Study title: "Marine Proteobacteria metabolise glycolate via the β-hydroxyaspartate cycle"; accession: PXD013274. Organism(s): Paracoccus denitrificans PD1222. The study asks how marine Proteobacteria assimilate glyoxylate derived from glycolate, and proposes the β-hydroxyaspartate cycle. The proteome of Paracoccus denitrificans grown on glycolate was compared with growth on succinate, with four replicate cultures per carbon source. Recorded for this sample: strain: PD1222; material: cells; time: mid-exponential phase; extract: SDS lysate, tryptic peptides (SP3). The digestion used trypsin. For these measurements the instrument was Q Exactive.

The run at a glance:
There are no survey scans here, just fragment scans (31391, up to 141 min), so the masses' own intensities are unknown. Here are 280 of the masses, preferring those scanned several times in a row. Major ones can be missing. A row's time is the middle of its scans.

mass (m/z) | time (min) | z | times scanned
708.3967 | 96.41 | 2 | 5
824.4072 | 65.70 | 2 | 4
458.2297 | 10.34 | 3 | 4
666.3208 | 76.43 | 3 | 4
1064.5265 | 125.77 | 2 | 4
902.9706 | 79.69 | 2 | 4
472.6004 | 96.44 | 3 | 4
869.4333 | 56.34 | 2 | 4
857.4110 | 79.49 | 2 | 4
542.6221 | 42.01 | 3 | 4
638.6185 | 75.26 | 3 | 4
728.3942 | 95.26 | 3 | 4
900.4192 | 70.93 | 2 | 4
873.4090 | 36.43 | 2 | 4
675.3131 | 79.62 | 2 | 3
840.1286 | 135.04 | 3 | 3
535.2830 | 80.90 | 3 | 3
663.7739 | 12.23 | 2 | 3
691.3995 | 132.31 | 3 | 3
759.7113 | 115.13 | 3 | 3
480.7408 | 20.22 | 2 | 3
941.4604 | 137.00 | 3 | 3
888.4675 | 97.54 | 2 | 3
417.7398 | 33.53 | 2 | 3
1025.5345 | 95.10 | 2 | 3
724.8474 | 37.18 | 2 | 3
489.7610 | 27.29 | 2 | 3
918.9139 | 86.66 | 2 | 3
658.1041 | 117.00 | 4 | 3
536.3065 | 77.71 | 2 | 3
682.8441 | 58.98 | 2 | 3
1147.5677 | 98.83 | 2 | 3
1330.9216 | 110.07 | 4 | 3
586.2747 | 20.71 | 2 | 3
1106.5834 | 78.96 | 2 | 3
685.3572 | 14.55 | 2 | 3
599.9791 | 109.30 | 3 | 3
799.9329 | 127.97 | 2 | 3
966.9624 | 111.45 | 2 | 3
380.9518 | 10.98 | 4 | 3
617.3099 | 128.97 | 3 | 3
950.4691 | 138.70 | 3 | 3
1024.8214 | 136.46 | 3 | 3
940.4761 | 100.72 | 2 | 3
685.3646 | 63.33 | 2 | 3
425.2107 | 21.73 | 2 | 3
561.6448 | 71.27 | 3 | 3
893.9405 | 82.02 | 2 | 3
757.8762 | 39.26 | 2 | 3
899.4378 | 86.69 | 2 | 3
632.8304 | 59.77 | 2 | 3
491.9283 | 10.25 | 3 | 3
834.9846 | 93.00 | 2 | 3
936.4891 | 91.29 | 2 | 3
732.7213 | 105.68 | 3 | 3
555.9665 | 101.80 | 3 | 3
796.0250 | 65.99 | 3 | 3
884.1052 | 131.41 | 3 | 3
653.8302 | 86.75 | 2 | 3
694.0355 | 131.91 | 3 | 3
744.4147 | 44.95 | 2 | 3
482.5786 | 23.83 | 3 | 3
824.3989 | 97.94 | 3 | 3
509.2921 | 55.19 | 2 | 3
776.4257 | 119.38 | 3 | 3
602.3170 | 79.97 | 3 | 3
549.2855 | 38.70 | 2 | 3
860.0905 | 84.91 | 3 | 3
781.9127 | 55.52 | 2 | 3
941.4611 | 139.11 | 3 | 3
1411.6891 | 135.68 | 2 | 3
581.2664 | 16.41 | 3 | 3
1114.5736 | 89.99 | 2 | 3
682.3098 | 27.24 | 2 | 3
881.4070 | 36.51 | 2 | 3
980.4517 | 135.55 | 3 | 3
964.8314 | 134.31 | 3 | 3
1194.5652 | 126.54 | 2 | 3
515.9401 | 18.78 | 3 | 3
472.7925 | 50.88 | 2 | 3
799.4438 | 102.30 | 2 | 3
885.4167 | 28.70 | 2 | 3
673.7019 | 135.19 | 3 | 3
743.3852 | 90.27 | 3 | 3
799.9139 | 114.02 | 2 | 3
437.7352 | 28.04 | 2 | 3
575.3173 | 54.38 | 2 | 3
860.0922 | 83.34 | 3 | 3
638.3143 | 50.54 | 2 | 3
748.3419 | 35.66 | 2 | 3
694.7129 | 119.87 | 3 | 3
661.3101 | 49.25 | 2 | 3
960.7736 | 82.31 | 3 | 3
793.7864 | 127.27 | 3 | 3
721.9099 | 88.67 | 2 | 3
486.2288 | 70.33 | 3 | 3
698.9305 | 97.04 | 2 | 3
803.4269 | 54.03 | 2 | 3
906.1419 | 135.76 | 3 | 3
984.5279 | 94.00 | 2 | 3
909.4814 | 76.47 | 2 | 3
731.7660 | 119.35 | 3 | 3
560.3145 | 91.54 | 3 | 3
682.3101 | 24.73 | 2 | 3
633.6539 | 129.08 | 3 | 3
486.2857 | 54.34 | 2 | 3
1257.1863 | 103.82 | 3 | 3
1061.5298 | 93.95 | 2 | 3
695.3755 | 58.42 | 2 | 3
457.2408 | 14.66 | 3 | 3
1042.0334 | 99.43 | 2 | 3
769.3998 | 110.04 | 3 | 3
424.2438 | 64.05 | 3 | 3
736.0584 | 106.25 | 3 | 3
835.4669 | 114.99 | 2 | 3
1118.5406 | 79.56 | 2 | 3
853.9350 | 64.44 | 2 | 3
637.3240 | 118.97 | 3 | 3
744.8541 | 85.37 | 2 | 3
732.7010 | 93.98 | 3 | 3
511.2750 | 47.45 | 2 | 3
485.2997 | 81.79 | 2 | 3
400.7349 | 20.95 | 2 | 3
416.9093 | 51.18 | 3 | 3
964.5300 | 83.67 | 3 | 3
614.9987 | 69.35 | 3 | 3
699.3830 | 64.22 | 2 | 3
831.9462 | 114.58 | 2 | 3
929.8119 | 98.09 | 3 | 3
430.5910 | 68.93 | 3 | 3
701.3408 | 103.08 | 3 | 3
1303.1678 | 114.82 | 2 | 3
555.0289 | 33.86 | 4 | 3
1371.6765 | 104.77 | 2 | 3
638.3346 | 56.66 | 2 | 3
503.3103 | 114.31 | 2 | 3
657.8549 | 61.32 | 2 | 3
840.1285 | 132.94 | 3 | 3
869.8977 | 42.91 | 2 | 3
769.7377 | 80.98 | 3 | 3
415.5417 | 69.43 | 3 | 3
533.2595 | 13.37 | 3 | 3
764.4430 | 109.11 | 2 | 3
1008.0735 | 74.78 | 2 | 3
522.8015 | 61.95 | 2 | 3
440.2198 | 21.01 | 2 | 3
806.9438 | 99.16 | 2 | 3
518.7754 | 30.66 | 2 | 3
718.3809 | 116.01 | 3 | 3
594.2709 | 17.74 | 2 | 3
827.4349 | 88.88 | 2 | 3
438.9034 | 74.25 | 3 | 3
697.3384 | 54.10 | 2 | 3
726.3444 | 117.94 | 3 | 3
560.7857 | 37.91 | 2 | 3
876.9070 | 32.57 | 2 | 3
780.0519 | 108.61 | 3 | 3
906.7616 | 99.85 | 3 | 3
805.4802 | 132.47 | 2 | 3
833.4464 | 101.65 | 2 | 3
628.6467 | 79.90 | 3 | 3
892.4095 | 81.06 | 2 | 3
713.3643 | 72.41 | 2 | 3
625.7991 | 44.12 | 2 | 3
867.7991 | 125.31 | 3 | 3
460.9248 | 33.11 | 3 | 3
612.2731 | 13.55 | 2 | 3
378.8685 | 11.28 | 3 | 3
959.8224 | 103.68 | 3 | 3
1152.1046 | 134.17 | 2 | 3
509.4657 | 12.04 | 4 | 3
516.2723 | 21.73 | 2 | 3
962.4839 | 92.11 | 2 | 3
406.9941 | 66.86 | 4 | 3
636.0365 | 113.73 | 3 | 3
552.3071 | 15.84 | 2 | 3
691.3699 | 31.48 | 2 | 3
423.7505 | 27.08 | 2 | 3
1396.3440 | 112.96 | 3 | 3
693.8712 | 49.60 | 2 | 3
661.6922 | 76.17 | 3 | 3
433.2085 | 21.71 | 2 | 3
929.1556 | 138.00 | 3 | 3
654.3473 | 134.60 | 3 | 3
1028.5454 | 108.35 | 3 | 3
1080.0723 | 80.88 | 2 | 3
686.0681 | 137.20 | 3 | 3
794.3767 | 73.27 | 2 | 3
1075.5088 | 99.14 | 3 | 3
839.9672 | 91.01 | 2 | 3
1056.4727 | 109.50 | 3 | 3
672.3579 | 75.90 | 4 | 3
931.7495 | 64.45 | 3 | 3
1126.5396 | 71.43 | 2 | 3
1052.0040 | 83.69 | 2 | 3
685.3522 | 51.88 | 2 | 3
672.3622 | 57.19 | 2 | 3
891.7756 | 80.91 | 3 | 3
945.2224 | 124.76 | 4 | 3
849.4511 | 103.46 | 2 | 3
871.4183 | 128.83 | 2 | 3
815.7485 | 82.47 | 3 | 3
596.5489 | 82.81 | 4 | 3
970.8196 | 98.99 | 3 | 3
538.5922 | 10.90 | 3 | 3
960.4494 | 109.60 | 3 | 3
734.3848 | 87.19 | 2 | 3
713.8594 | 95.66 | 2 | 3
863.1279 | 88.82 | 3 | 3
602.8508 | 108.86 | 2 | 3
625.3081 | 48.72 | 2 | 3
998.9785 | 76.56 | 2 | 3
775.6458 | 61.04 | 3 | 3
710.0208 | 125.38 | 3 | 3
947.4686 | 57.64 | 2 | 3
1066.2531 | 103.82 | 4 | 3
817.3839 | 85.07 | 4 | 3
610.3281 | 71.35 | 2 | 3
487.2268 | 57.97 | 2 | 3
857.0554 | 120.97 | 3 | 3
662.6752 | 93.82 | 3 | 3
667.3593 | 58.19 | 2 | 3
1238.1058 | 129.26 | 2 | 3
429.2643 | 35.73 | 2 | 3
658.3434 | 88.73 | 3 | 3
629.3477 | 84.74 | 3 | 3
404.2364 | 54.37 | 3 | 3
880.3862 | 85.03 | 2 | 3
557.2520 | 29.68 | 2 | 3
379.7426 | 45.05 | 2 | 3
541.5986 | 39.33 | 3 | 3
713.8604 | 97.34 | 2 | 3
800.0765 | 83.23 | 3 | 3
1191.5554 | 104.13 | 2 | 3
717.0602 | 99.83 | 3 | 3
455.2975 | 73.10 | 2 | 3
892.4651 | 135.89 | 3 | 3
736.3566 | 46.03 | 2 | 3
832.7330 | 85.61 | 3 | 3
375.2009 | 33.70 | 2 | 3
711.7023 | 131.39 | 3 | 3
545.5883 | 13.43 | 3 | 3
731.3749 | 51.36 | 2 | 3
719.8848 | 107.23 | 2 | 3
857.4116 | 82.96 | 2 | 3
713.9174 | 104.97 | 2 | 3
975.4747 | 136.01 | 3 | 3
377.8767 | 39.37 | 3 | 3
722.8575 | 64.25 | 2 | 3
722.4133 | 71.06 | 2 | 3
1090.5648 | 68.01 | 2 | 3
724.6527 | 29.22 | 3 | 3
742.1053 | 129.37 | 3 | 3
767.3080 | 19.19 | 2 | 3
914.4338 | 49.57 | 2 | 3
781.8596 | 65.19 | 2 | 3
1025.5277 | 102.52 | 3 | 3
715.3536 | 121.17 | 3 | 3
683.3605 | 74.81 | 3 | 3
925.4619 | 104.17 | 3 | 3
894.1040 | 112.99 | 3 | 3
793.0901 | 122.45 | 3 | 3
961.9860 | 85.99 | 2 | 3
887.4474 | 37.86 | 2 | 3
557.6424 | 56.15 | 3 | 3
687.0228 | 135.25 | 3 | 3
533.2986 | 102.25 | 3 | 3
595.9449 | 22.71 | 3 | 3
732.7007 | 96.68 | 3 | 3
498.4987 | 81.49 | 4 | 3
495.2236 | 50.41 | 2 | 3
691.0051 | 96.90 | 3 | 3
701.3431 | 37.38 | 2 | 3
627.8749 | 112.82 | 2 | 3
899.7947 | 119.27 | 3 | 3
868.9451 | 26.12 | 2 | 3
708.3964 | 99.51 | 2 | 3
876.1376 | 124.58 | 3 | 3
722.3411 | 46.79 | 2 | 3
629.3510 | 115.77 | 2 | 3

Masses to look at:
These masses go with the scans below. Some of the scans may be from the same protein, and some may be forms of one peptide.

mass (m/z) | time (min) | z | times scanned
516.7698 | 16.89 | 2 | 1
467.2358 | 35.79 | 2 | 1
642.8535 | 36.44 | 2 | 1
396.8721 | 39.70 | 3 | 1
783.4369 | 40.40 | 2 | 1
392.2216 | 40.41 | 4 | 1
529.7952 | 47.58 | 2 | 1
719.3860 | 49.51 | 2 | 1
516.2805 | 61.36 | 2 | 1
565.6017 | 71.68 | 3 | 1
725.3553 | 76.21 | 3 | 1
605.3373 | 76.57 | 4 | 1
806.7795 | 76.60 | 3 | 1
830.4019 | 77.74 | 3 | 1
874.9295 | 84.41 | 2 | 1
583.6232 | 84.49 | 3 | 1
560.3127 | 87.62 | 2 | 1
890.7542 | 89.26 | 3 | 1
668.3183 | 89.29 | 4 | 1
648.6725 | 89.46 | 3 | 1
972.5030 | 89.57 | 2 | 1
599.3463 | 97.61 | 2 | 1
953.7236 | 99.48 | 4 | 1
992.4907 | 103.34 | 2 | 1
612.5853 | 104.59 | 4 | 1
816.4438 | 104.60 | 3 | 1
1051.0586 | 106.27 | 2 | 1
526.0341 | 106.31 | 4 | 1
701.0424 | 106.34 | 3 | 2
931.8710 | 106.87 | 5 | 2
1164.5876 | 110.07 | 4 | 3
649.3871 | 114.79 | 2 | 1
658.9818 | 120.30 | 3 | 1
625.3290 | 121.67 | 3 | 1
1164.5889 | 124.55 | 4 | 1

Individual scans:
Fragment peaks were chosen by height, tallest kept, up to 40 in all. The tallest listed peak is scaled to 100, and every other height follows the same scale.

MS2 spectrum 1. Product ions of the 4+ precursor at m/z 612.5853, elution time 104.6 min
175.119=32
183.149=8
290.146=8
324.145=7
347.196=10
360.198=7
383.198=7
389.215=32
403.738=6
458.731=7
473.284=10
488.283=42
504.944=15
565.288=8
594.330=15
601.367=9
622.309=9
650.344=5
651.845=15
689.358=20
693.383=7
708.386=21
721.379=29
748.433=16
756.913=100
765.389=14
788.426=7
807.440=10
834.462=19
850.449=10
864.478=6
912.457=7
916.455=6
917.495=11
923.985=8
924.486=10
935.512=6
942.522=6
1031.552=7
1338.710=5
Peak annotations: 175.12 is y1; 290.15 is y2; 324.15 is WH internal; 389.22 is y3; 488.28 is y4; 504.94 is y13(3+); 565.29 is b5; 594.33 is y10(2+); 601.37 is y5; 622.31 is b6; 651.85 is y11(2+); 693.38 is a7; 708.39 is y12(2+); 721.38 is b7; 748.43 is y6; 756.91 is y13(2+); 807.44 is y14(2+); 834.46 is b8; 850.45 is b16(2+); 917.50 is b9-H2O; 923.99 is b17(2+); 924.49 is b17(2+)+i; 935.51 is b9; 1031.55 is y9
Sequence: AGIWHGVLTPLDRPADFLVVDR
Assignment confidence: 0.99
Protein: Ureidoglycolate hydrolase (Pden_2103, A1B3V1)

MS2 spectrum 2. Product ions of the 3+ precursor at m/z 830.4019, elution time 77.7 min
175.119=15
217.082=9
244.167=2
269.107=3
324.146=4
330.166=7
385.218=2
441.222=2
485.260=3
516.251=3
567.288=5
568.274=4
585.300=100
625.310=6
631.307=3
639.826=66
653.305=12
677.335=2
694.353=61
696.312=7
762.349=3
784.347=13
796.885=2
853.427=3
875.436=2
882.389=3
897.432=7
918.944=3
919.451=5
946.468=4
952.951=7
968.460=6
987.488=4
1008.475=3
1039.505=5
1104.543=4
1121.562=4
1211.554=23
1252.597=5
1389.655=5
Peak annotations: 175.12 is y1; 217.08 is b2; 269.11 is HM internal; 324.15 is WH internal; 330.17 is b3; 385.22 is DRI internal; 485.26 is y8(2+); 516.25 is b4; 567.29 is y5-H2O; 568.27 is y5-NH3; 585.30 is y5; 625.31 is a5; 631.31 is y11-NH3(2+); 639.83 is y11(2+); 653.31 is b5; 694.35 is PPDRID internal; 784.35 is b6; 796.89 is y15(2+); 853.43 is y16(2+); 897.43 is b7; 918.94 is y17(2+); 919.45 is y17(2+)+i; 952.95 is b17(2+); 968.46 is b8; 987.49 is y18(2+); 1039.51 is b9; 1211.55 is b11
Sequence: SEIWHMLAAGDPPDRIDPPTDR
Assignment confidence: 0.99
Protein: Uncharacterized protein (Pden_1366, A1B1S3)

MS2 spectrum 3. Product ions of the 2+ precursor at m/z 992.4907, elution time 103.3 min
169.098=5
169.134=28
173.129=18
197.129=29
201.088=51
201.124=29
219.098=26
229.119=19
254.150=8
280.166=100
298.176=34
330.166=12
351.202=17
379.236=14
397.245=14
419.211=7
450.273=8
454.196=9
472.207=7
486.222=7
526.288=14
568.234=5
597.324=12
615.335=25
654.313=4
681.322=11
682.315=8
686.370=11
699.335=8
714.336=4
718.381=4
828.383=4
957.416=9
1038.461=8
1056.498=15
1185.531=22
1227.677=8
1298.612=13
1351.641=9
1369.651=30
Peak annotations: 169.10 is AP internal; 169.13 is PV-CO internal; 173.13 is VT-CO internal; 197.13 is PV internal; 201.09 is y2-H2O; 201.12 is VT internal; 219.10 is y2; 229.12 is EV internal; 280.17 is PVT-H2O internal; 298.18 is PVT internal; 330.17 is TVE internal; 397.25 is PVTV internal; 419.21 is y4; 454.20 is b5-H2O; 472.21 is b5; 486.22 is NLEE internal; 526.29 is PVTVE internal; 568.23 is b6-H2O; 597.32 is y6-H2O; 615.34 is y6; 681.32 is b7-H2O; 682.32 is b7-NH3; 686.37 is y7; 699.34 is b7; 828.38 is b8; 957.42 is b9; 1038.46 is b10-H2O; 1056.50 is b10; 1185.53 is b11; 1298.61 is b12; 1351.64 is b13-H2O; 1369.65 is b13
Sequence: EGEGVNLEEVEIAPVTVEA
Assignment confidence: 0.99
Protein: Ureidoglycolate hydrolase (Pden_2103, A1B3V1)

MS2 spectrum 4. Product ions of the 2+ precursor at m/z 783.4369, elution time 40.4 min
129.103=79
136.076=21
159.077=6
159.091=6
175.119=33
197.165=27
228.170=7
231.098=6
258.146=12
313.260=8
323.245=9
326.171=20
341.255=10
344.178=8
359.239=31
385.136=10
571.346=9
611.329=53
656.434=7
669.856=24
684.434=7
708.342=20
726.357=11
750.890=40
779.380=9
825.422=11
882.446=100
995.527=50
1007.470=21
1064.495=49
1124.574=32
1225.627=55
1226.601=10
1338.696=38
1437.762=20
Peak annotations: 175.12 is y1; 228.17 is b2; 231.10 is TE internal; 313.26 is a3; 323.25 is b3-H2O; 341.26 is b3; 359.24 is y3; 571.35 is b5; 611.33 is y5; 656.43 is a6; 669.86 is y12(2+); 684.43 is b6; 708.34 is y6-H2O; 726.36 is y6; 825.42 is y7; 882.45 is y8; 995.53 is y9; 1124.57 is y10; 1225.63 is y11; 1338.70 is y12; 1437.76 is y13
Sequence: KVLTEIGVDHDALR
Assignment confidence: 0.99
Protein: Uncharacterized protein (Pden_1366, A1B1S3)

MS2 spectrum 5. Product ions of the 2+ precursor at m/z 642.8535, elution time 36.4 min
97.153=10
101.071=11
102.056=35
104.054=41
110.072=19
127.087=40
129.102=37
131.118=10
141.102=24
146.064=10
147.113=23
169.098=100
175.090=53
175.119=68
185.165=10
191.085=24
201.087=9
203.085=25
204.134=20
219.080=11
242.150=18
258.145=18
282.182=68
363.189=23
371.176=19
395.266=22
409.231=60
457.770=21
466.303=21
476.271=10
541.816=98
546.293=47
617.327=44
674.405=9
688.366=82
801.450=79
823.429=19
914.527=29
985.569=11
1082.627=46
Peak annotations: 104.05 is imm M; 110.07 is imm H; 141.10 is PA-CO internal; 169.10 is PA internal; 175.09 is a2; 175.12 is y1; 203.09 is b2; 282.18 is PAI internal; 371.18 is b4; 395.27 is PAIL internal; 409.23 is y3; 457.77 is y8(2+); 466.30 is PAILA internal; 541.82 is y10(2+); 546.29 is y4; 617.33 is y5; 688.37 is y6; 801.45 is y7; 914.53 is y8; 985.57 is y9; 1082.63 is y10
Sequence: AMPAILAAHPHR
Assignment confidence: 0.99
Protein: Uncharacterized protein (Pden_1366, A1B1S3)

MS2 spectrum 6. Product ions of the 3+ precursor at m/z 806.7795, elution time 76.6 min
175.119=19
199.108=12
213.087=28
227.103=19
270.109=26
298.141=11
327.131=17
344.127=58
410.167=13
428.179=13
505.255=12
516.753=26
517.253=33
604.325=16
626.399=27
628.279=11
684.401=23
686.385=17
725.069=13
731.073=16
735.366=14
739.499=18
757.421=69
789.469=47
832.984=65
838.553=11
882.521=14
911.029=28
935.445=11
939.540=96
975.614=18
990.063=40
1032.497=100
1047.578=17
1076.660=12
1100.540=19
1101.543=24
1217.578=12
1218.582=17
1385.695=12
Peak annotations: 175.12 is y1; 270.11 is GPD internal; 327.13 is GGPD internal; 428.18 is PDTGG internal; 626.40 is y5; 684.40 is y12(2+); 731.07 is y21(3+); 789.47 is y14(2+); 832.98 is y15(2+); 838.55 is y7; 882.52 is y16(2+); 911.03 is y17(2+); 939.54 is y18(2+); 975.61 is y8; 990.06 is y19(2+); 1047.58 is y20(2+); 1076.66 is y9
Sequence: IGGPDTGGVSPIGPHTHVLPQLLR
Assignment confidence: 0.99
Protein: Uncharacterized protein (Pden_1366, A1B1S3)
Likely interfering peptide: KAGGSATLAPMDVGQPEAMVQMAR, charge 3, m/z 806.06; its peaks: 505.26 is y4; 604.33 is y5; 686.39 is b8; 735.37 is y6; 757.42 is b9; 935.45 is y8; 1032.50 is y9; 1100.54 is b12; 1217.58 is y11

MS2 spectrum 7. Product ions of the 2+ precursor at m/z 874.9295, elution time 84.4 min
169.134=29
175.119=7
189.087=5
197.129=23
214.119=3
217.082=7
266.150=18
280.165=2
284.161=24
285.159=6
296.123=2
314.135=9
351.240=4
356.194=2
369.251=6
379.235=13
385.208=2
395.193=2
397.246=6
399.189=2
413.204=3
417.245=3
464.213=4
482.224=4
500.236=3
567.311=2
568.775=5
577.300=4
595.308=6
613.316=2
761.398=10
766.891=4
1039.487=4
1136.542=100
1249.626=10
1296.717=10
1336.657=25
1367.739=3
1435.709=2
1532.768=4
Peak annotations: 169.13 is PV-CO internal; 175.12 is y1; 189.09 is a2; 197.13 is PV internal; 217.08 is b2; 266.15 is PVS-H2O internal; 284.16 is PVS internal; 296.12 is b3-H2O; 314.14 is b3; 385.21 is a4; 395.19 is b4-H2O; 397.25 is PVSL internal; 413.20 is b4; 417.25 is y3; 482.22 is b5-H2O; 500.24 is b5; 568.78 is y9(2+); 595.31 is b6-H2O; 613.32 is b6; 761.40 is y6; 766.89 is y13(2+); 1039.49 is y8; 1136.54 is y9; 1249.63 is y10; 1336.66 is y11; 1532.77 is y13
Sequence: SEPVSLPYDC[+57.0215]ALLER
Assignment confidence: 0.99
Protein: Ureidoglycolate hydrolase (Pden_2103, A1B3V1)

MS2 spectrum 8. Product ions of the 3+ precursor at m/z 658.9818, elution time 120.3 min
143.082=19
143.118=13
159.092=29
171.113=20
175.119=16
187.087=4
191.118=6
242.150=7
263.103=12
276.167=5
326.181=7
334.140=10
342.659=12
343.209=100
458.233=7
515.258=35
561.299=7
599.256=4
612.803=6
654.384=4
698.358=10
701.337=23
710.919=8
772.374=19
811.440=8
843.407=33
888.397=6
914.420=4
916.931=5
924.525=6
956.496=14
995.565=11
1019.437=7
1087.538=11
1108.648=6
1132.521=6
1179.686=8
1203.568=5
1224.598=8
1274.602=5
Peak annotations: 143.08 is b2; 159.09 is imm W; 175.12 is y1; 263.10 is FD internal; 326.18 is y3-NH3; 334.14 is AFD internal; 342.66 is y6-NH3(2+); 343.21 is y3; 458.23 is y4; 515.26 is y5; 612.80 is y11(2+); 701.34 is y6; 772.37 is y7; 843.41 is y8; 888.40 is b8; 916.93 is y16(2+); 956.50 is y9; 1019.44 is b9; 1087.54 is y10; 1132.52 is b10; 1203.57 is b11; 1224.60 is y11; 1274.60 is b12
Sequence: AAFDAFQHMLAAWGDPAR
Assignment confidence: 0.99
Protein: Uncharacterized protein (Pden_1366, A1B1S3)
Likely interfering peptide: VAATDVLQAIALLHGVETR, charge 3, m/z 659.71; its peaks: 171.11 is b2; 242.15 is b3; 276.17 is y2; 561.30 is y5; 698.36 is y6; 811.44 is y7; 924.53 is y8; 995.57 is y9; 1108.65 is y10; 1179.69 is y11

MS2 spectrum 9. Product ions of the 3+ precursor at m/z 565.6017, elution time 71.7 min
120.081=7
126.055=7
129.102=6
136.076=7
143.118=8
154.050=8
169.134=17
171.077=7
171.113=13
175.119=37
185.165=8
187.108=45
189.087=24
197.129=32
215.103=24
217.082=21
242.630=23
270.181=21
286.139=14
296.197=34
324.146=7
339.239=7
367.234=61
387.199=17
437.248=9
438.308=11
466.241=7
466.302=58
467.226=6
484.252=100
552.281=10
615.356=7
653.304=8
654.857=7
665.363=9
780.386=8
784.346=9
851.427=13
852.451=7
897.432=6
Compared with scan 2, this peptide measures about 794.40 Da lighter. The peaks in common include that scan's b2, b5, b6, b7 and y1. Shifted by that mass, divided by the ion's charge: that scan's y11(2+) to 242.63 (y4(2+) here).
Peak annotations: 175.12 is y1; 189.09 is a2; 217.08 is b2; 242.63 is y4(2+); 387.20 is y3; 466.24 is y4-H2O; 467.23 is y4-NH3; 484.25 is y4; 653.30 is b5; 784.35 is b6; 897.43 is b7
Sequence: SEIWHMLAAGDPPDR
Assignment confidence: 0.99
Protein: Uncharacterized protein (Pden_1366, A1B1S3)

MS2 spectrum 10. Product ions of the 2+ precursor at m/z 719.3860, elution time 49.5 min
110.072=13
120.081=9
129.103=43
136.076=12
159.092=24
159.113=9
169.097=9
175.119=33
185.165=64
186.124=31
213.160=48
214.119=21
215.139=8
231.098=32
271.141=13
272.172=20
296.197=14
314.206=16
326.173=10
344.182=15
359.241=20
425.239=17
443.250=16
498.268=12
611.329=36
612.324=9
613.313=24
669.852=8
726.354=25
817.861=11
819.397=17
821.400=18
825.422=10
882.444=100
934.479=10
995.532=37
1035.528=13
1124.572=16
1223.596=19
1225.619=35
Against scan 4, the neutral mass is about 128.10 Da lighter. Recurring here: scan 4's y5, y6, y7, y8, y9, y10, y11 and y12(2+). Shifted by that mass: that scan's b3 to 213.16 (b2 here), b5 to 443.25 (b4 here).
Peak annotations: 110.07 is imm H; 175.12 is y1; 185.17 is a2; 213.16 is b2; 215.14 is LT internal; 231.10 is TE internal; 296.20 is b3-H2O; 314.21 is b3; 326.17 is LTE-H2O internal; 344.18 is LTE internal; 359.24 is y3; 425.24 is b4-H2O; 443.25 is b4; 498.27 is y9(2+); 611.33 is y5; 613.31 is y11(2+); 669.85 is y12(2+); 726.35 is y6; 825.42 is y7; 882.44 is y8; 995.53 is y9; 1124.57 is y10; 1225.62 is y11
Sequence: VLTEIGVDHDALR
Assignment confidence: 0.99
Protein: Uncharacterized protein (Pden_1366, A1B1S3)

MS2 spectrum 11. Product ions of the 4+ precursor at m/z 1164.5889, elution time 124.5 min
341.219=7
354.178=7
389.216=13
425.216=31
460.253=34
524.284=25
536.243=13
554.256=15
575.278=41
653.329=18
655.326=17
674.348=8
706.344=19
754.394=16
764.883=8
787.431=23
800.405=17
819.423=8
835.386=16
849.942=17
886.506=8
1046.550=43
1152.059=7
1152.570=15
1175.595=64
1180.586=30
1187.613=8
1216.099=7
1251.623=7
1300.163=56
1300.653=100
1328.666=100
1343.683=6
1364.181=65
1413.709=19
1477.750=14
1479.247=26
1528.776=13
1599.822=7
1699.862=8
Peak annotations: 849.94 is b15(2+); 1479.25 is y25(2+)
Sequence: LTDM[+15.9949]DAIRPVAWEALSRRPDRWQQGISLC[+57.0215]VEATQAPM[+15.9949]AQR
Assignment confidence: 0.60
Protein: Uncharacterized protein (Pden_1366, A1B1S3), if the peptide is right

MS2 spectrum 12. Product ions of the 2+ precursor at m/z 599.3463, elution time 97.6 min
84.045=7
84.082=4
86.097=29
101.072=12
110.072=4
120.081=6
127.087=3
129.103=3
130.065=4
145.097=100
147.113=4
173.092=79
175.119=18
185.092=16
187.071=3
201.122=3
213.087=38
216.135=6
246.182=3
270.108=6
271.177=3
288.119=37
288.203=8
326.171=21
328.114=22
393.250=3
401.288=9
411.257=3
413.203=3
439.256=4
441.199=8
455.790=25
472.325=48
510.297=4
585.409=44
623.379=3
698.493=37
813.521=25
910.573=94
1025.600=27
Peak annotations: 86.10 is imm L/I; 145.10 is a2; 173.09 is b2; 175.12 is y1; 185.09 is DP-CO internal; 187.07 is AD internal; 213.09 is DP internal; 270.11 is b3-H2O; 271.18 is y2-NH3; 288.12 is b3; 288.20 is y2; 326.17 is PDL internal; 328.11 is DPD internal; 401.29 is y3; 439.26 is PDLI internal; 441.20 is DPDL internal; 455.79 is y8(2+); 472.33 is y4; 585.41 is y5; 623.38 is PDLIAL internal; 698.49 is y6; 813.52 is y7; 910.57 is y8; 1025.60 is y9
Sequence: TADPDLIALLR
Assignment confidence: 0.99
Protein: Uncharacterized protein (Pden_1366, A1B1S3)

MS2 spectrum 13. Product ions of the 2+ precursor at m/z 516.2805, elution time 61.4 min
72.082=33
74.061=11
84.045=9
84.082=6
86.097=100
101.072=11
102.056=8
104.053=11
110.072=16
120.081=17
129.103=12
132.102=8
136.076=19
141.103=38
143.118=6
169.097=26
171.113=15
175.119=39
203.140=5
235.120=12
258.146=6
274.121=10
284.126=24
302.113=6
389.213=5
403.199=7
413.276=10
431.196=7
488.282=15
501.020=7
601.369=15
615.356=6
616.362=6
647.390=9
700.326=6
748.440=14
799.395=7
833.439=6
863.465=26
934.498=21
Against scan 1, the neutral mass is about 1415.77 Da lighter. Shared peaks include scan 1's y1, y3, y4, y5 and y6.
Peak annotations: 72.08 is imm V; 86.10 is imm L/I; 120.08 is imm F; 141.10 is a2; 169.10 is b2; 175.12 is y1; 284.13 is b3; 389.21 is y3; 403.20 is a4; 431.20 is b4; 488.28 is y4; 601.37 is y5; 748.44 is y6; 863.47 is y7; 934.50 is y8
Sequence: PADFLVVDR
Assignment confidence: 0.99
Protein: Ureidoglycolate hydrolase (Pden_2103, A1B3V1)

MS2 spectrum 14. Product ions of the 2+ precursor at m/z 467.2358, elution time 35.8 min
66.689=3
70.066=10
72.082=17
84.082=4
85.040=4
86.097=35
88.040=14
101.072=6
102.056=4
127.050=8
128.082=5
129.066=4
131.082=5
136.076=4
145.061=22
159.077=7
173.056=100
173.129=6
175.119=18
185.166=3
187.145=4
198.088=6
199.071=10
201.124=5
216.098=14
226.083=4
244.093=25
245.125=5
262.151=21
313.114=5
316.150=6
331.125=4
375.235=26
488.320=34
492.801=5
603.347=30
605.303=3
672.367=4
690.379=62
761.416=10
Peak annotations: 86.10 is imm L/I; 88.04 is a1; 101.07 is GA-CO internal; 129.07 is GA internal; 131.08 is AS-CO internal; 145.06 is a2; 159.08 is AS internal; 173.06 is b2; 173.13 is LS-CO internal; 175.12 is y1; 201.12 is LS internal; 216.10 is a3; 226.08 is b3-H2O; 244.09 is b3; 245.13 is y2-NH3; 262.15 is y2; 313.11 is b4-H2O; 316.15 is SDL internal; 331.13 is b4; 375.24 is y3; 488.32 is y4; 603.35 is y5; 672.37 is y6-H2O; 690.38 is y6; 761.42 is y7
Sequence: DGASDLLSR
Assignment confidence: 0.99
Protein: Uncharacterized protein (Pden_1366, A1B1S3)

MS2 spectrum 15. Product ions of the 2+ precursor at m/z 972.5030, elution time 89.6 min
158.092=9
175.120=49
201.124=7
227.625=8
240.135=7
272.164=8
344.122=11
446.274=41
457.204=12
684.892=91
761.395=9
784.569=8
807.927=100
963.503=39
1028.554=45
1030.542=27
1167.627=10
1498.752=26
Peak annotations: 158.09 is y1-NH3; 175.12 is y1; 201.12 is LS internal; 446.27 is y4; 684.89 is y12(2+); 761.40 is y6; 807.93 is y14(2+); 963.50 is precursor-H2O(2+); 1028.55 is y9; 1167.63 is y10-NH3; 1498.75 is b13
Sequence: LTDMDAIRPVAWEALSR
Assignment confidence: 0.90
Protein: Uncharacterized protein (Pden_1366, A1B1S3)

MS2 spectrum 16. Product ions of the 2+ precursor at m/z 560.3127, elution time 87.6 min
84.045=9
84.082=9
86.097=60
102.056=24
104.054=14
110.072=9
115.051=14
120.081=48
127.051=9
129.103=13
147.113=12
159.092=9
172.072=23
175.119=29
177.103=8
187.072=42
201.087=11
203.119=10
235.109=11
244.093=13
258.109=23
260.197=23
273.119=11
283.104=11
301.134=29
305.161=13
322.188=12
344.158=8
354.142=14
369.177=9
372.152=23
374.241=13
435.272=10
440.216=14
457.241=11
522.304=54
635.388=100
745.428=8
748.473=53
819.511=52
Peak annotations: 84.05 is imm E-H2O; 86.10 is imm L/I; 102.06 is imm E; 115.05 is b2; 120.08 is imm F; 172.07 is b3; 175.12 is y1; 187.07 is GE internal; 201.09 is EA internal; 244.09 is GGE internal; 258.11 is GEA internal; 283.10 is b4-H2O; 305.16 is y2-NH3; 322.19 is y2; 344.16 is a5; 354.14 is b5-H2O; 372.15 is b5; 435.27 is y3; 522.30 is y4; 635.39 is y5; 748.47 is y6; 819.51 is y7
Sequence: GGGEAIISIFR
Assignment confidence: 0.99
Protein: Ureidoglycolate hydrolase (Pden_2103, A1B3V1)

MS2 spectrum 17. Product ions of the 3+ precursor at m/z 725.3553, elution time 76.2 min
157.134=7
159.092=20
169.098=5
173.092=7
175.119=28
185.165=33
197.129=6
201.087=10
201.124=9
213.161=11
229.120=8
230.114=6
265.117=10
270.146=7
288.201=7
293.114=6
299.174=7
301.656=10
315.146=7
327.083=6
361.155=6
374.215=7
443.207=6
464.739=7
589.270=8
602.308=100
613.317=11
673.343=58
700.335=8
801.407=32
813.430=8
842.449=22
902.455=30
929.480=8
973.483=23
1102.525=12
Peak annotations: 159.09 is imm W; 169.10 is AP internal; 173.09 is AT internal; 175.12 is y1; 201.09 is EA internal; 201.12 is IS internal; 229.12 is VE internal; 230.11 is TQ internal; 301.66 is y5(2+); 315.15 is b2; 361.16 is SLC[+57.0215] internal; 374.22 is y3; 443.21 is b3; 602.31 is y5; 613.32 is b5; 673.34 is y6; 700.34 is b6; 801.41 is y7; 813.43 is b7; 902.46 is y8; 973.48 is y9; 1102.53 is y10
Sequence: WQQGISLC[+57.0215]VEATQAPMAQR
Assignment confidence: 0.99
Protein: Uncharacterized protein (Pden_1366, A1B1S3)

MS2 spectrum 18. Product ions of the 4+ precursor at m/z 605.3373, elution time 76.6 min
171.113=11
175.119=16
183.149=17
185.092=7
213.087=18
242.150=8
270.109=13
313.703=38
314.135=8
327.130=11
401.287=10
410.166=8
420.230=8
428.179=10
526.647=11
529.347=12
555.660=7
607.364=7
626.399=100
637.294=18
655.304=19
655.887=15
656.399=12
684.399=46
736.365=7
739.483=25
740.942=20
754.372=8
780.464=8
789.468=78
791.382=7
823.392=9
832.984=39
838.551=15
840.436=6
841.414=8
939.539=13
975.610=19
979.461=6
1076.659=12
The same neutral mass as scan 6, in a different charge state and at about the same time. The peaks in common include that scan's y5, y7, y8, y9, y12(2+), y14(2+), y15(2+) and y18(2+).
Peak annotations: 171.11 is b2; 175.12 is y1; 185.09 is SP internal; 213.09 is PD internal; 242.15 is QL internal; 270.11 is GPD internal; 313.70 is y5(2+); 314.14 is PDT internal; 327.13 is GGPD internal; 401.29 is y3; 428.18 is PDTGG internal; 526.65 is y14(3+); 529.35 is y4; 555.66 is y15(3+); 607.36 is y10(2+); 626.40 is y5; 637.29 is b8-H2O; 655.30 is b8; 655.89 is y11(2+); 684.40 is y12(2+); 736.37 is b9-H2O; 739.48 is y6; 740.94 is y13(2+); 754.37 is b9; 780.46 is y14-H2O(2+); 789.47 is y14(2+); 823.39 is b10-H2O; 832.98 is y15(2+); 838.55 is y7; 840.44 is b18(2+); 939.54 is y18(2+); 975.61 is y8; 1076.66 is y9
Sequence: IGGPDTGGVSPIGPHTHVLPQLLR
Assignment confidence: 0.99
Protein: Uncharacterized protein (Pden_1366, A1B1S3)

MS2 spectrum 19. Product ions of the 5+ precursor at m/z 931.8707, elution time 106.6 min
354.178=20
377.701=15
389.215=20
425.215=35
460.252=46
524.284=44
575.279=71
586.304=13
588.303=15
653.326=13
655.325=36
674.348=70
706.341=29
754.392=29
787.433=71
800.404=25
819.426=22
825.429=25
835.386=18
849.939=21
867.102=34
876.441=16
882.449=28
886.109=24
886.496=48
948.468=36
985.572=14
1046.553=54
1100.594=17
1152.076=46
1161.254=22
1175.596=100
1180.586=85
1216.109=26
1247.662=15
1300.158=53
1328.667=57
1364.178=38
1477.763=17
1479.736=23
Peak annotations: 849.94 is b15(2+)
Sequence: LTDM[+15.9949]DAIRPVAWEALSRRPDRWQQGISLC[+57.0215]VEATQAPM[+15.9949]AQR
Assignment confidence: 0.60
Protein: Uncharacterized protein (Pden_1366, A1B1S3), if the peptide is right

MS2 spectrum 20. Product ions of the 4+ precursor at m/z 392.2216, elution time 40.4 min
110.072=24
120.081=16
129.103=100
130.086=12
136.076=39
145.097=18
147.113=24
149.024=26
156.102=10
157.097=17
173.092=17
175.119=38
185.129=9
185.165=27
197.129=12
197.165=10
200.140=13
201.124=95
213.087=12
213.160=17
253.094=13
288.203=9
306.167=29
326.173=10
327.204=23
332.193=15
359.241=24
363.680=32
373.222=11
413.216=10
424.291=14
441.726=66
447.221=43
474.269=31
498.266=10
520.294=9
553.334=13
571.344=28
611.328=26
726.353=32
Same neutral mass as scan 4, at another charge and at about the same time. Shared peaks include scan 4's b5, y1, y3, y5 and y6.
Peak annotations: 110.07 is imm H; 175.12 is y1; 288.20 is y2; 306.17 is y5(2+); 359.24 is y3; 363.68 is y6(2+); 413.22 is y7(2+); 424.29 is b4-H2O; 441.73 is y8(2+); 474.27 is y4; 498.27 is y9(2+); 553.33 is b5-H2O; 571.34 is b5; 611.33 is y5; 726.35 is y6
Sequence: KVLTEIGVDHDALR
Assignment confidence: 0.99
Protein: Uncharacterized protein (Pden_1366, A1B1S3)

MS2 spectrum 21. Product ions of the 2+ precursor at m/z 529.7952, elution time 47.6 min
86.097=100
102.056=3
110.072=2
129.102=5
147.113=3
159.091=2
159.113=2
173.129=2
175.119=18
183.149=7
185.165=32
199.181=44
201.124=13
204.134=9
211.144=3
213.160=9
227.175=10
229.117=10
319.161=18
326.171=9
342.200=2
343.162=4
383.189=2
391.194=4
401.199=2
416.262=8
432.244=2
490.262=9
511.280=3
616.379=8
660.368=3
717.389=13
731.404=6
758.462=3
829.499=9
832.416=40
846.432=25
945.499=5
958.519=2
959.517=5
Peak annotations: 86.10 is imm L/I; 173.13 is VT-CO internal; 175.12 is y1; 185.17 is IV-CO internal; 199.18 is a2; 201.12 is VT internal; 213.16 is IV internal; 227.18 is b2; 229.12 is LD internal; 342.20 is b3; 343.16 is LDGG internal; 391.19 is y3; 490.26 is y4; 660.37 is y6; 717.39 is y7; 832.42 is y8; 945.50 is y9
Sequence: LLDGGIVTDR
Assignment confidence: 0.99
Protein: Uncharacterized protein (Pden_1366, A1B1S3)

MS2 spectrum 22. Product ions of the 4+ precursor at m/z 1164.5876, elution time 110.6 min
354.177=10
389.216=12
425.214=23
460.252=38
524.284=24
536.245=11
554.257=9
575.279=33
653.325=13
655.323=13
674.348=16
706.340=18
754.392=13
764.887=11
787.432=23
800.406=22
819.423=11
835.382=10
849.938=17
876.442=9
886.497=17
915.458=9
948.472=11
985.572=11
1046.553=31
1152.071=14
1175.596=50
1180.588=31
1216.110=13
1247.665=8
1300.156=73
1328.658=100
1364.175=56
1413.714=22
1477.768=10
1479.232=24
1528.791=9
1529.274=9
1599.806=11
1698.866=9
Peak annotations: 849.94 is b15(2+); 1479.23 is y25(2+); 1698.87 is b15
Sequence: LTDM[+15.9949]DAIRPVAWEALSRRPDRWQQGISLC[+57.0215]VEATQAPM[+15.9949]AQR
Assignment confidence: 0.50
Protein: Uncharacterized protein (Pden_1366, A1B1S3), if the peptide is right

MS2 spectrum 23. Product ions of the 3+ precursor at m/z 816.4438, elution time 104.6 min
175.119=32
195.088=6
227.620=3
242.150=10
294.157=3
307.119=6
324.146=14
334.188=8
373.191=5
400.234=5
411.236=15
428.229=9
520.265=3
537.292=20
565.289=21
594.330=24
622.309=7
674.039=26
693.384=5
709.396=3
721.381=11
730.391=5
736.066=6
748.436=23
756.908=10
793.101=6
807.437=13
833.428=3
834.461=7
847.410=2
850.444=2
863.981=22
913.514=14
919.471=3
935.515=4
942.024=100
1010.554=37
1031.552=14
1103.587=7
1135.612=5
The same neutral mass as scan 1, in a different charge state and at about the same time. The peaks in common include scan 1's b9, b16(2+), y1, y6, y9, y10(2+), y13(2+) and y14(2+).
Peak annotations: 175.12 is y1; 195.09 is HG internal; 242.15 is b3; 294.16 is HGV internal; 324.15 is WH internal; 400.23 is a4; 428.23 is b4; 537.29 is a5; 565.29 is b5; 594.33 is y10(2+); 622.31 is b6; 693.38 is a7; 721.38 is b7; 736.07 is y19(3+); 748.44 is y6; 756.91 is y13(2+); 807.44 is y14(2+); 834.46 is b8; 850.44 is b16(2+); 863.98 is y15(2+); 913.51 is y16(2+); 935.52 is b9; 942.02 is y17(2+); 1010.55 is y18(2+); 1031.55 is y9; 1103.59 is y19(2+)
Sequence: AGIWHGVLTPLDRPADFLVVDR
Assignment confidence: 0.99
Protein: Ureidoglycolate hydrolase (Pden_2103, A1B3V1)

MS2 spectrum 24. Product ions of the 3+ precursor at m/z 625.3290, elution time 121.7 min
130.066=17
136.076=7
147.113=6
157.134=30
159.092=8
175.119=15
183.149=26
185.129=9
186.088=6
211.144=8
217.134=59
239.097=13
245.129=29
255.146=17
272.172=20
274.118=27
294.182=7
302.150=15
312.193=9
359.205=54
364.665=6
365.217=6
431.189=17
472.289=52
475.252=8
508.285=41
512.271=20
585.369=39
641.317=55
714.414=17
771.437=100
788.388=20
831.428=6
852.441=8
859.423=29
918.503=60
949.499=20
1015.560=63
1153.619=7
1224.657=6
Peak annotations: 175.12 is y1; 183.15 is a2; 211.14 is b2; 217.13 is PF-CO internal; 245.13 is PF internal; 255.15 is y2-NH3; 272.17 is y2; 294.18 is b3-H2O; 302.15 is PFG internal; 312.19 is b3; 359.21 is y3; 365.22 is b4-H2O; 472.29 is y4; 508.29 is y9(2+); 512.27 is b5; 585.37 is y5; 641.32 is b6; 714.41 is y6; 771.44 is y7; 788.39 is b7; 831.43 is a8; 859.42 is b8; 918.50 is y8; 1015.56 is y9
Sequence: PITAEEFAPFGELLSPR
Assignment confidence: 0.99
Protein: Ureidoglycolate hydrolase (Pden_2103, A1B3V1)

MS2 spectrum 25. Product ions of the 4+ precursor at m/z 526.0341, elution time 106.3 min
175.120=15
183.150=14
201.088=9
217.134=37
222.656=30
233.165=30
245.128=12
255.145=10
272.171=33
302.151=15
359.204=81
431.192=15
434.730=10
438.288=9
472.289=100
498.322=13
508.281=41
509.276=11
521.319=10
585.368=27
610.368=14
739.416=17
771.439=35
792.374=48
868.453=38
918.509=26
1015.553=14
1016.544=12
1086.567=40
Relative to scan 24, this peptide measures about 227.14 Da heavier. The peaks in common include that scan's y2, y3, y4, y5, y7, y8, y9 and y9(2+). Moved by the same mass: scan 24's b2 to 438.29 (b4 here), b5 to 739.42 (b7 here), b6 to 868.45 (b8 here), b8 to 1086.57 (b10 here).
Peak annotations: 175.12 is y1; 201.09 is AE internal; 217.13 is PF-CO internal; 245.13 is PF internal; 255.15 is y2-NH3; 272.17 is y2; 302.15 is PFG internal; 359.20 is y3; 431.19 is PFGE internal; 434.73 is b8(2+); 438.29 is b4; 472.29 is y4; 508.28 is y9(2+); 521.32 is b5-H2O; 585.37 is y5; 610.37 is b6; 739.42 is b7; 771.44 is y7; 868.45 is b8; 918.51 is y8; 1015.55 is y9; 1086.57 is b10
Sequence: ARPITAEEFAPFGELLSPR
Assignment confidence: 0.99
Protein: Ureidoglycolate hydrolase (Pden_2103, A1B3V1)

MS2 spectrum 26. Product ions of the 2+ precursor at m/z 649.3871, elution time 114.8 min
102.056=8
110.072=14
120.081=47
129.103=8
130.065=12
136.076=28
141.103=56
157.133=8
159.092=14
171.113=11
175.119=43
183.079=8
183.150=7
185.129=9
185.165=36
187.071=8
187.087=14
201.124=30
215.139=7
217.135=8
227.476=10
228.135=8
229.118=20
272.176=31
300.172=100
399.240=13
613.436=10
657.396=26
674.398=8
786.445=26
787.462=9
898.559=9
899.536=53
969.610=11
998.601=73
Peak annotations: 102.06 is imm E; 159.09 is imm W; 175.12 is y1; 272.18 is a2; 300.17 is b2; 399.24 is b3; 657.40 is y5; 786.45 is y6; 899.54 is y7; 998.60 is y8
Sequence: LWVLEQLIQR
Assignment confidence: 0.99
Protein: Chitooligosaccharide deacetylase (Pden_5051, A1BC67)

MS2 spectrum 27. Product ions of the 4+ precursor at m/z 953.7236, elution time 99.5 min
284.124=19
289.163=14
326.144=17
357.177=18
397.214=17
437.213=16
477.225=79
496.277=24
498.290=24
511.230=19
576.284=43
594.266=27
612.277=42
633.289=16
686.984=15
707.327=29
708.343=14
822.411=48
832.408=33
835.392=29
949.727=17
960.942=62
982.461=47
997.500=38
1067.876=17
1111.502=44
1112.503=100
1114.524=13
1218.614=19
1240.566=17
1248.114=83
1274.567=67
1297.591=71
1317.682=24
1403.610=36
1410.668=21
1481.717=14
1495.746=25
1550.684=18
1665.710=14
Peak annotations: 284.12 is PEG internal; 326.14 is b3; 437.21 is y3; 496.28 is PEGLV internal; 511.23 is b5; 576.28 is y10(2+); 594.27 is b6-H2O; 612.28 is b6; 708.34 is y5; 822.41 is b8; 832.41 is y23(3+); 960.94 is y17(2+); 997.50 is y28(3+); 1114.52 is y20(2+); 1218.61 is b12; 1248.11 is y23(2+); 1317.68 is b13; 1495.75 is y28(2+)
Sequence: THSANTPIPEGLVPVAGLHPESPIMDSLGADRDFDR
Assignment confidence: 0.90
Protein: Uncharacterized protein (Pden_1366, A1B1S3)
Likely interfering peptide: AVADFEYEFQMVGMNR, charge 2, m/z 953.93; its peaks: 289.16 is y2; 357.18 is b4; 477.23 is y4; 633.29 is b6; 835.39 is y7; 982.46 is y8; 1111.50 is y9; 1274.57 is y10; 1403.61 is y11; 1550.68 is y12; 1665.71 is y13

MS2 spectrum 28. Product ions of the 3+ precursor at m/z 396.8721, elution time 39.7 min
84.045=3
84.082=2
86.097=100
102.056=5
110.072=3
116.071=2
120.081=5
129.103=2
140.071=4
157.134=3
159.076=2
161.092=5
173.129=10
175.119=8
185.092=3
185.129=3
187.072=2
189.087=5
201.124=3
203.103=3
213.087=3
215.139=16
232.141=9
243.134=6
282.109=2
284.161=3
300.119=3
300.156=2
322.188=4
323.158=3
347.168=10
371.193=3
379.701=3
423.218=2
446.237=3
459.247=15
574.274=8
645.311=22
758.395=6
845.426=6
Peak annotations: 84.05 is imm E-H2O; 86.10 is imm L/I; 102.06 is imm E; 110.07 is imm H; 120.08 is imm F; 157.13 is IA-CO internal; 159.08 is AD-CO internal; 161.09 is TS-CO internal; 173.13 is SI-CO internal; 175.12 is y1; 185.13 is IA internal; 187.07 is AD internal; 189.09 is TS internal; 201.12 is SI internal; 215.14 is a2; 243.13 is b2; 300.16 is IAD internal; 322.19 is y2; 323.16 is y5(2+); 379.70 is y6(2+); 423.22 is y7(2+); 459.25 is y3; 574.27 is y4; 645.31 is y5; 758.40 is y6; 845.43 is y7
Sequence: IETSIADHFR
Assignment confidence: 0.99
Protein: Uncharacterized protein (Pden_1366, A1B1S3)

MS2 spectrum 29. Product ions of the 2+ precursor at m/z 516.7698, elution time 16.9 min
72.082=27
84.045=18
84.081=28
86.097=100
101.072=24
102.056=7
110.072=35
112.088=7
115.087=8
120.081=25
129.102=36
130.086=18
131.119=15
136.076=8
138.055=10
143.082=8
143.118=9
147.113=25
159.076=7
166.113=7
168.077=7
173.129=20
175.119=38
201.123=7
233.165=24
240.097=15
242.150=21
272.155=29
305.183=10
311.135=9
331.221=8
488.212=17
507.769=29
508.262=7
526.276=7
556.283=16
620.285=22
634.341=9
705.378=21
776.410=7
Peak annotations: 84.05 is imm E-H2O; 84.08 is imm K-NH3; 86.10 is imm L/I; 101.07 is a1; 102.06 is imm E; 129.10 is y1-H2O; 130.09 is y1-NH3; 147.11 is y1; 168.08 is b2-H2O; 201.12 is y2-NH3; 240.10 is b3-NH3; 305.18 is y3; 311.14 is b4-NH3; 507.77 is precursor-H2O(2+); 634.34 is y6; 705.38 is y7; 776.41 is y8
Sequence: QGAAASLESAK
Assignment confidence: 0.99
Protein: RND efflux system, outer membrane lipoprotein, NodT family (Pden_3449, A1B7M6)

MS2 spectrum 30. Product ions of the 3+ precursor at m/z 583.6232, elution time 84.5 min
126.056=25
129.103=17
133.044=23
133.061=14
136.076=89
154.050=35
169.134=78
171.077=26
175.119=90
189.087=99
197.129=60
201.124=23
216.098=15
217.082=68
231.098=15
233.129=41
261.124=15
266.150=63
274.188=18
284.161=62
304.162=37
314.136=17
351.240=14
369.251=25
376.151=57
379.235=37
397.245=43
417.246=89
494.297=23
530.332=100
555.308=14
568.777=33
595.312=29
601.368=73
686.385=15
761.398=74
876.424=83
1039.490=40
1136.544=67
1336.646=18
The same neutral mass as scan 7, in a different charge state and at about the same time. The peaks in common include that scan's b2, b3, y1, y3, y6, y8, y9 and y9(2+).
Peak annotations: 133.04 is imm C(cam); 136.08 is imm Y; 169.13 is PV-CO internal; 175.12 is y1; 189.09 is a2; 197.13 is PV internal; 201.12 is SL internal; 217.08 is b2; 233.13 is PY-CO internal; 261.12 is PY internal; 266.15 is PVS-H2O internal; 284.16 is PVS internal; 304.16 is y2; 314.14 is b3; 376.15 is PYD internal; 397.25 is PVSL internal; 417.25 is y3; 494.30 is PVSLP internal; 530.33 is y4; 568.78 is y9(2+); 595.31 is b6-H2O; 601.37 is y5; 761.40 is y6; 876.42 is y7; 1039.49 is y8; 1136.54 is y9
Sequence: SEPVSLPYDC[+57.0215]ALLER
Assignment confidence: 0.99
Protein: Ureidoglycolate hydrolase (Pden_2103, A1B3V1)

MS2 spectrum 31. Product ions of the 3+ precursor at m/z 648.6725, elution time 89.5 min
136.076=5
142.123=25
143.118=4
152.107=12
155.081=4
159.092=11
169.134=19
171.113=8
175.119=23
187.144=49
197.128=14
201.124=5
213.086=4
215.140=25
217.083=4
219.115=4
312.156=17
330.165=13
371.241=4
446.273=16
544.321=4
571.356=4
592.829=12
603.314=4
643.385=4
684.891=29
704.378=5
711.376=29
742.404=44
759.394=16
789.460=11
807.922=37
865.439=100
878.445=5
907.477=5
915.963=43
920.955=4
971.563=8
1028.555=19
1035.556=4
The same neutral mass as scan 15, in a different charge state and at about the same time. Shared peaks include scan 15's y1, y4, y9, y12(2+) and y14(2+).
Peak annotations: 143.12 is VA-CO internal; 159.09 is imm W; 171.11 is VA internal; 175.12 is y1; 187.14 is a2; 197.13 is b2-H2O; 201.12 is LS internal; 215.14 is b2; 217.08 is TD internal; 312.16 is b3-H2O; 330.17 is b3; 446.27 is y4; 592.83 is y10(2+); 684.89 is y12(2+); 742.40 is y13(2+); 807.92 is y14(2+); 865.44 is y15(2+); 915.96 is y16(2+); 1028.56 is y9
Sequence: LTDMDAIRPVAWEALSR
Assignment confidence: 0.99
Protein: Uncharacterized protein (Pden_1366, A1B1S3)

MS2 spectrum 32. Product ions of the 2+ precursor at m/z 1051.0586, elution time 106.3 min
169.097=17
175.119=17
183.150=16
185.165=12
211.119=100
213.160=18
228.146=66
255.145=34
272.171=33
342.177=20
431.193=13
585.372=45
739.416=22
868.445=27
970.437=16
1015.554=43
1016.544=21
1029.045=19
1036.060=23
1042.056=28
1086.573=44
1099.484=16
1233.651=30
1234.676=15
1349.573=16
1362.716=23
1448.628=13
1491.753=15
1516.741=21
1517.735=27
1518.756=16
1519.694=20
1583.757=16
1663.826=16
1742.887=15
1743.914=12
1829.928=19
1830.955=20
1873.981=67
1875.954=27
The same neutral mass as scan 25, in a different charge state and at about the same time. The peaks in common include that scan's b7, b8, b10, y1, y2, y5 and y9.
Peak annotations: 169.10 is AP internal; 175.12 is y1; 211.12 is b2-NH3; 228.15 is b2; 255.15 is y2-NH3; 272.17 is y2; 342.18 is y3-NH3; 431.19 is PFGE internal; 585.37 is y5; 739.42 is b7; 868.45 is b8; 1015.55 is y9; 1042.06 is precursor-H2O(2+); 1086.57 is b10; 1233.65 is y11; 1362.72 is y12; 1491.75 is y13; 1516.74 is b14; 1517.74 is b14+i; 1663.83 is y15; 1742.89 is b16; 1829.93 is b17; 1873.98 is y17
Sequence: ARPITAEEFAPFGELLSPR
Assignment confidence: 0.99
Protein: Ureidoglycolate hydrolase (Pden_2103, A1B3V1)

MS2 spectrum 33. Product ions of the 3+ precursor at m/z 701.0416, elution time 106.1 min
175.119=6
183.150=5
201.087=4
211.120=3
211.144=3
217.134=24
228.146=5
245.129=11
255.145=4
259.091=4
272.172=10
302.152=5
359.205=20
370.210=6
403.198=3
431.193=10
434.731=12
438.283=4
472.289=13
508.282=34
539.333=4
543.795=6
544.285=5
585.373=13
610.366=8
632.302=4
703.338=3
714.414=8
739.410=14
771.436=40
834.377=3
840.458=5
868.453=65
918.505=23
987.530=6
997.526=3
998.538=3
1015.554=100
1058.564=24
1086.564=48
The same neutral mass as scan 32, at another charge and at about the same time. The peaks in common include scan 32's b2, b7, b8, b10, y1, y2, y5 and y9.
Peak annotations: 175.12 is y1; 183.15 is PI-CO internal; 201.09 is AE internal; 211.12 is b2-NH3; 211.14 is PI internal; 217.13 is PF-CO internal; 228.15 is b2; 245.13 is PF internal; 255.15 is y2-NH3; 259.09 is EE internal; 272.17 is y2; 302.15 is PFG internal; 359.21 is y3; 370.21 is b7(2+); 431.19 is PFGE internal; 434.73 is b8(2+); 438.28 is b4; 472.29 is y4; 508.28 is y9(2+); 539.33 is b5; 543.80 is y10(2+); 585.37 is y5; 610.37 is b6; 714.41 is y6; 739.41 is b7; 771.44 is y7; 840.46 is a8; 868.45 is b8; 918.51 is y8; 998.54 is y9-NH3; 1015.55 is y9; 1058.56 is a10; 1086.56 is b10
Sequence: ARPITAEEFAPFGELLSPR
Assignment confidence: 0.99
Protein: Ureidoglycolate hydrolase (Pden_2103, A1B3V1)

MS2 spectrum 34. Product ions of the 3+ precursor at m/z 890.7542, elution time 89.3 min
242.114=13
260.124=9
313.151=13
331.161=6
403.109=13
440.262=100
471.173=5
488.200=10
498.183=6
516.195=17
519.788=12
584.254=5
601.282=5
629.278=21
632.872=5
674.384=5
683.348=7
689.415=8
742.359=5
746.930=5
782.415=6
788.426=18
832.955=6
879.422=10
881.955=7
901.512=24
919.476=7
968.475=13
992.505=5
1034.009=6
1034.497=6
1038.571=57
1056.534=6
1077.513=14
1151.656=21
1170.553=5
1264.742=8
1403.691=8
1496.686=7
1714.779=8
Peak annotations: 242.11 is b3-H2O; 260.12 is b3; 313.15 is b4-H2O; 331.16 is b4; 440.26 is y4; 683.35 is y7; 782.42 is y8; 919.48 is y9; 968.48 is y19(2+); 1056.53 is y10; 1077.51 is y21(2+); 1170.55 is y22(2+); 1403.69 is y13
Sequence: TGTAWSMGSFGAIAEFHHVAGDPAPR
Assignment confidence: 0.90
Protein: Uncharacterized protein (Pden_1366, A1B1S3)

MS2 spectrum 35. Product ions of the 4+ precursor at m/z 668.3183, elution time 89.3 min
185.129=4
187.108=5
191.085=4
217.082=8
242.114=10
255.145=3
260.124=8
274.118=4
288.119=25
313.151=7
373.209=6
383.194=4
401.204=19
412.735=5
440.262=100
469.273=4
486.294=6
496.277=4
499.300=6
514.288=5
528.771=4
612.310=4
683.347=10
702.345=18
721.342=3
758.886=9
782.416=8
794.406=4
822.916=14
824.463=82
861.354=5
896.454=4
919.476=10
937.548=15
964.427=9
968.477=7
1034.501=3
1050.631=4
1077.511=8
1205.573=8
The same neutral mass as scan 34, in a different charge state and at about the same time. The peaks in common include scan 34's b3, y4, y7, y8, y9, y19(2+) and y21(2+).
Peak annotations: 185.13 is AI internal; 242.11 is b3-H2O; 255.15 is y2-NH3; 260.12 is b3; 274.12 is WS internal; 313.15 is b4-H2O; 383.19 is y8-NH3(2+); 440.26 is y4; 528.77 is y10(2+); 612.31 is y6; 683.35 is y7; 702.35 is y13(2+); 758.89 is y14(2+); 782.42 is y8; 794.41 is y15(2+); 822.92 is y16(2+); 861.35 is b9-H2O; 896.45 is y17(2+); 919.48 is y9; 968.48 is y19(2+); 1077.51 is y21(2+)
Sequence: TGTAWSMGSFGAIAEFHHVAGDPAPR
Assignment confidence: 0.99
Protein: Uncharacterized protein (Pden_1366, A1B1S3)

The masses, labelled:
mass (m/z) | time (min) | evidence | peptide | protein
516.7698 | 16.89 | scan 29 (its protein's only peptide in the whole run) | QGAAASLESAK | RND efflux system, outer membrane lipoprotein, NodT family (A1B7M6) (rests on one peptide)
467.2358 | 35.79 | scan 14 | DGASDLLSR | Uncharacterized protein (A1B1S3)
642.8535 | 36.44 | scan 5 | AMPAILAAHPHR | Uncharacterized protein (A1B1S3)
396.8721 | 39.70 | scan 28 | IETSIADHFR | Uncharacterized protein (A1B1S3)
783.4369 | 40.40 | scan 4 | KVLTEIGVDHDALR | Uncharacterized protein (A1B1S3)
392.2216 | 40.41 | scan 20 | KVLTEIGVDHDALR | Uncharacterized protein (A1B1S3)
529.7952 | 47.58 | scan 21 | LLDGGIVTDR | Uncharacterized protein (A1B1S3)
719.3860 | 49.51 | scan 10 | VLTEIGVDHDALR | Uncharacterized protein (A1B1S3)
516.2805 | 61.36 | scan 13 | PADFLVVDR | Ureidoglycolate hydrolase (A1B3V1)
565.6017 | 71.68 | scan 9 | SEIWHMLAAGDPPDR | Uncharacterized protein (A1B1S3)
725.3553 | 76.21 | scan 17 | WQQGISLC[+57.0215]VEATQAPMAQR | Uncharacterized protein (A1B1S3)
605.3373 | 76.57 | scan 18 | IGGPDTGGVSPIGPHTHVLPQLLR | Uncharacterized protein (A1B1S3)
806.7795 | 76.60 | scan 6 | IGGPDTGGVSPIGPHTHVLPQLLR | Uncharacterized protein (A1B1S3)
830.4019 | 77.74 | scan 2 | SEIWHMLAAGDPPDRIDPPTDR | Uncharacterized protein (A1B1S3)
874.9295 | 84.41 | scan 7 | SEPVSLPYDC[+57.0215]ALLER | Ureidoglycolate hydrolase (A1B3V1)
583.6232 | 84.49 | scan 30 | SEPVSLPYDC[+57.0215]ALLER | Ureidoglycolate hydrolase (A1B3V1)
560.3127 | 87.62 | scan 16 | GGGEAIISIFR | Ureidoglycolate hydrolase (A1B3V1)
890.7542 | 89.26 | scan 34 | TGTAWSMGSFGAIAEFHHVAGDPAPR | Uncharacterized protein (A1B1S3)
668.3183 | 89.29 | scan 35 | TGTAWSMGSFGAIAEFHHVAGDPAPR | Uncharacterized protein (A1B1S3)
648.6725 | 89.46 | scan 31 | LTDMDAIRPVAWEALSR | Uncharacterized protein (A1B1S3)
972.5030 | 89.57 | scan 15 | LTDMDAIRPVAWEALSR | Uncharacterized protein (A1B1S3)
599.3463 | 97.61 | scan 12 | TADPDLIALLR | Uncharacterized protein (A1B1S3)
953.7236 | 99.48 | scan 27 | THSANTPIPEGLVPVAGLHPESPIMDSLGADRDFDR | Uncharacterized protein (A1B1S3)
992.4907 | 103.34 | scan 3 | EGEGVNLEEVEIAPVTVEA | Ureidoglycolate hydrolase (A1B3V1)
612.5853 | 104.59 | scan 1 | AGIWHGVLTPLDRPADFLVVDR | Ureidoglycolate hydrolase (A1B3V1)
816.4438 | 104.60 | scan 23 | AGIWHGVLTPLDRPADFLVVDR | Ureidoglycolate hydrolase (A1B3V1)
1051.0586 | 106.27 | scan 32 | ARPITAEEFAPFGELLSPR | Ureidoglycolate hydrolase (A1B3V1)
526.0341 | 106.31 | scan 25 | ARPITAEEFAPFGELLSPR | Ureidoglycolate hydrolase (A1B3V1)
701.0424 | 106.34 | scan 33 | ARPITAEEFAPFGELLSPR | Ureidoglycolate hydrolase (A1B3V1)
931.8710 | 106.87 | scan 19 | LTDM[+15.9949]DAIRPVAWEALSRRPDRWQQGISLC[+57.0215]VEATQAPM[+15.9949]AQR (uncertain) | Uncharacterized protein (A1B1S3), if the peptide is right
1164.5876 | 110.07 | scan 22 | LTDM[+15.9949]DAIRPVAWEALSRRPDRWQQGISLC[+57.0215]VEATQAPM[+15.9949]AQR (only a guess) | Uncharacterized protein (A1B1S3), if the peptide is right
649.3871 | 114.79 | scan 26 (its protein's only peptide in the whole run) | LWVLEQLIQR | Chitooligosaccharide deacetylase (A1BC67) (rests on one peptide)
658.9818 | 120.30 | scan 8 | AAFDAFQHMLAAWGDPAR | Uncharacterized protein (A1B1S3)
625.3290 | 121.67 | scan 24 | PITAEEFAPFGELLSPR | Ureidoglycolate hydrolase (A1B3V1)
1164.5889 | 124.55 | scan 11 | LTDM[+15.9949]DAIRPVAWEALSRRPDRWQQGISLC[+57.0215]VEATQAPM[+15.9949]AQR (uncertain) | Uncharacterized protein (A1B1S3), if the peptide is right

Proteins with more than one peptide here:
- Scans 1, 3, 7, 13, 16, 23, 24, 25, 30, 32 and 33: 7 peptides of Ureidoglycolate hydrolase (Pden_2103, A1B3V1). These scans cover residues 6-24, 48-73 and 119-159 of its 159 residues.
- Scans 2, 4, 5, 6, 8, 9, 10, 12, 14, 15, 17, 18, 20, 21, 27, 28, 31, 34 and 35: 15 peptides of Uncharacterized protein (Pden_1366, A1B1S3). These scans cover residues 9-18, 20-55, 60-76, 81-113, 137-147, 161-172, 187-210, 214-267, 272-293 and 310-318 of its 338 residues. Scans 11, 19 and 22 may belong here too.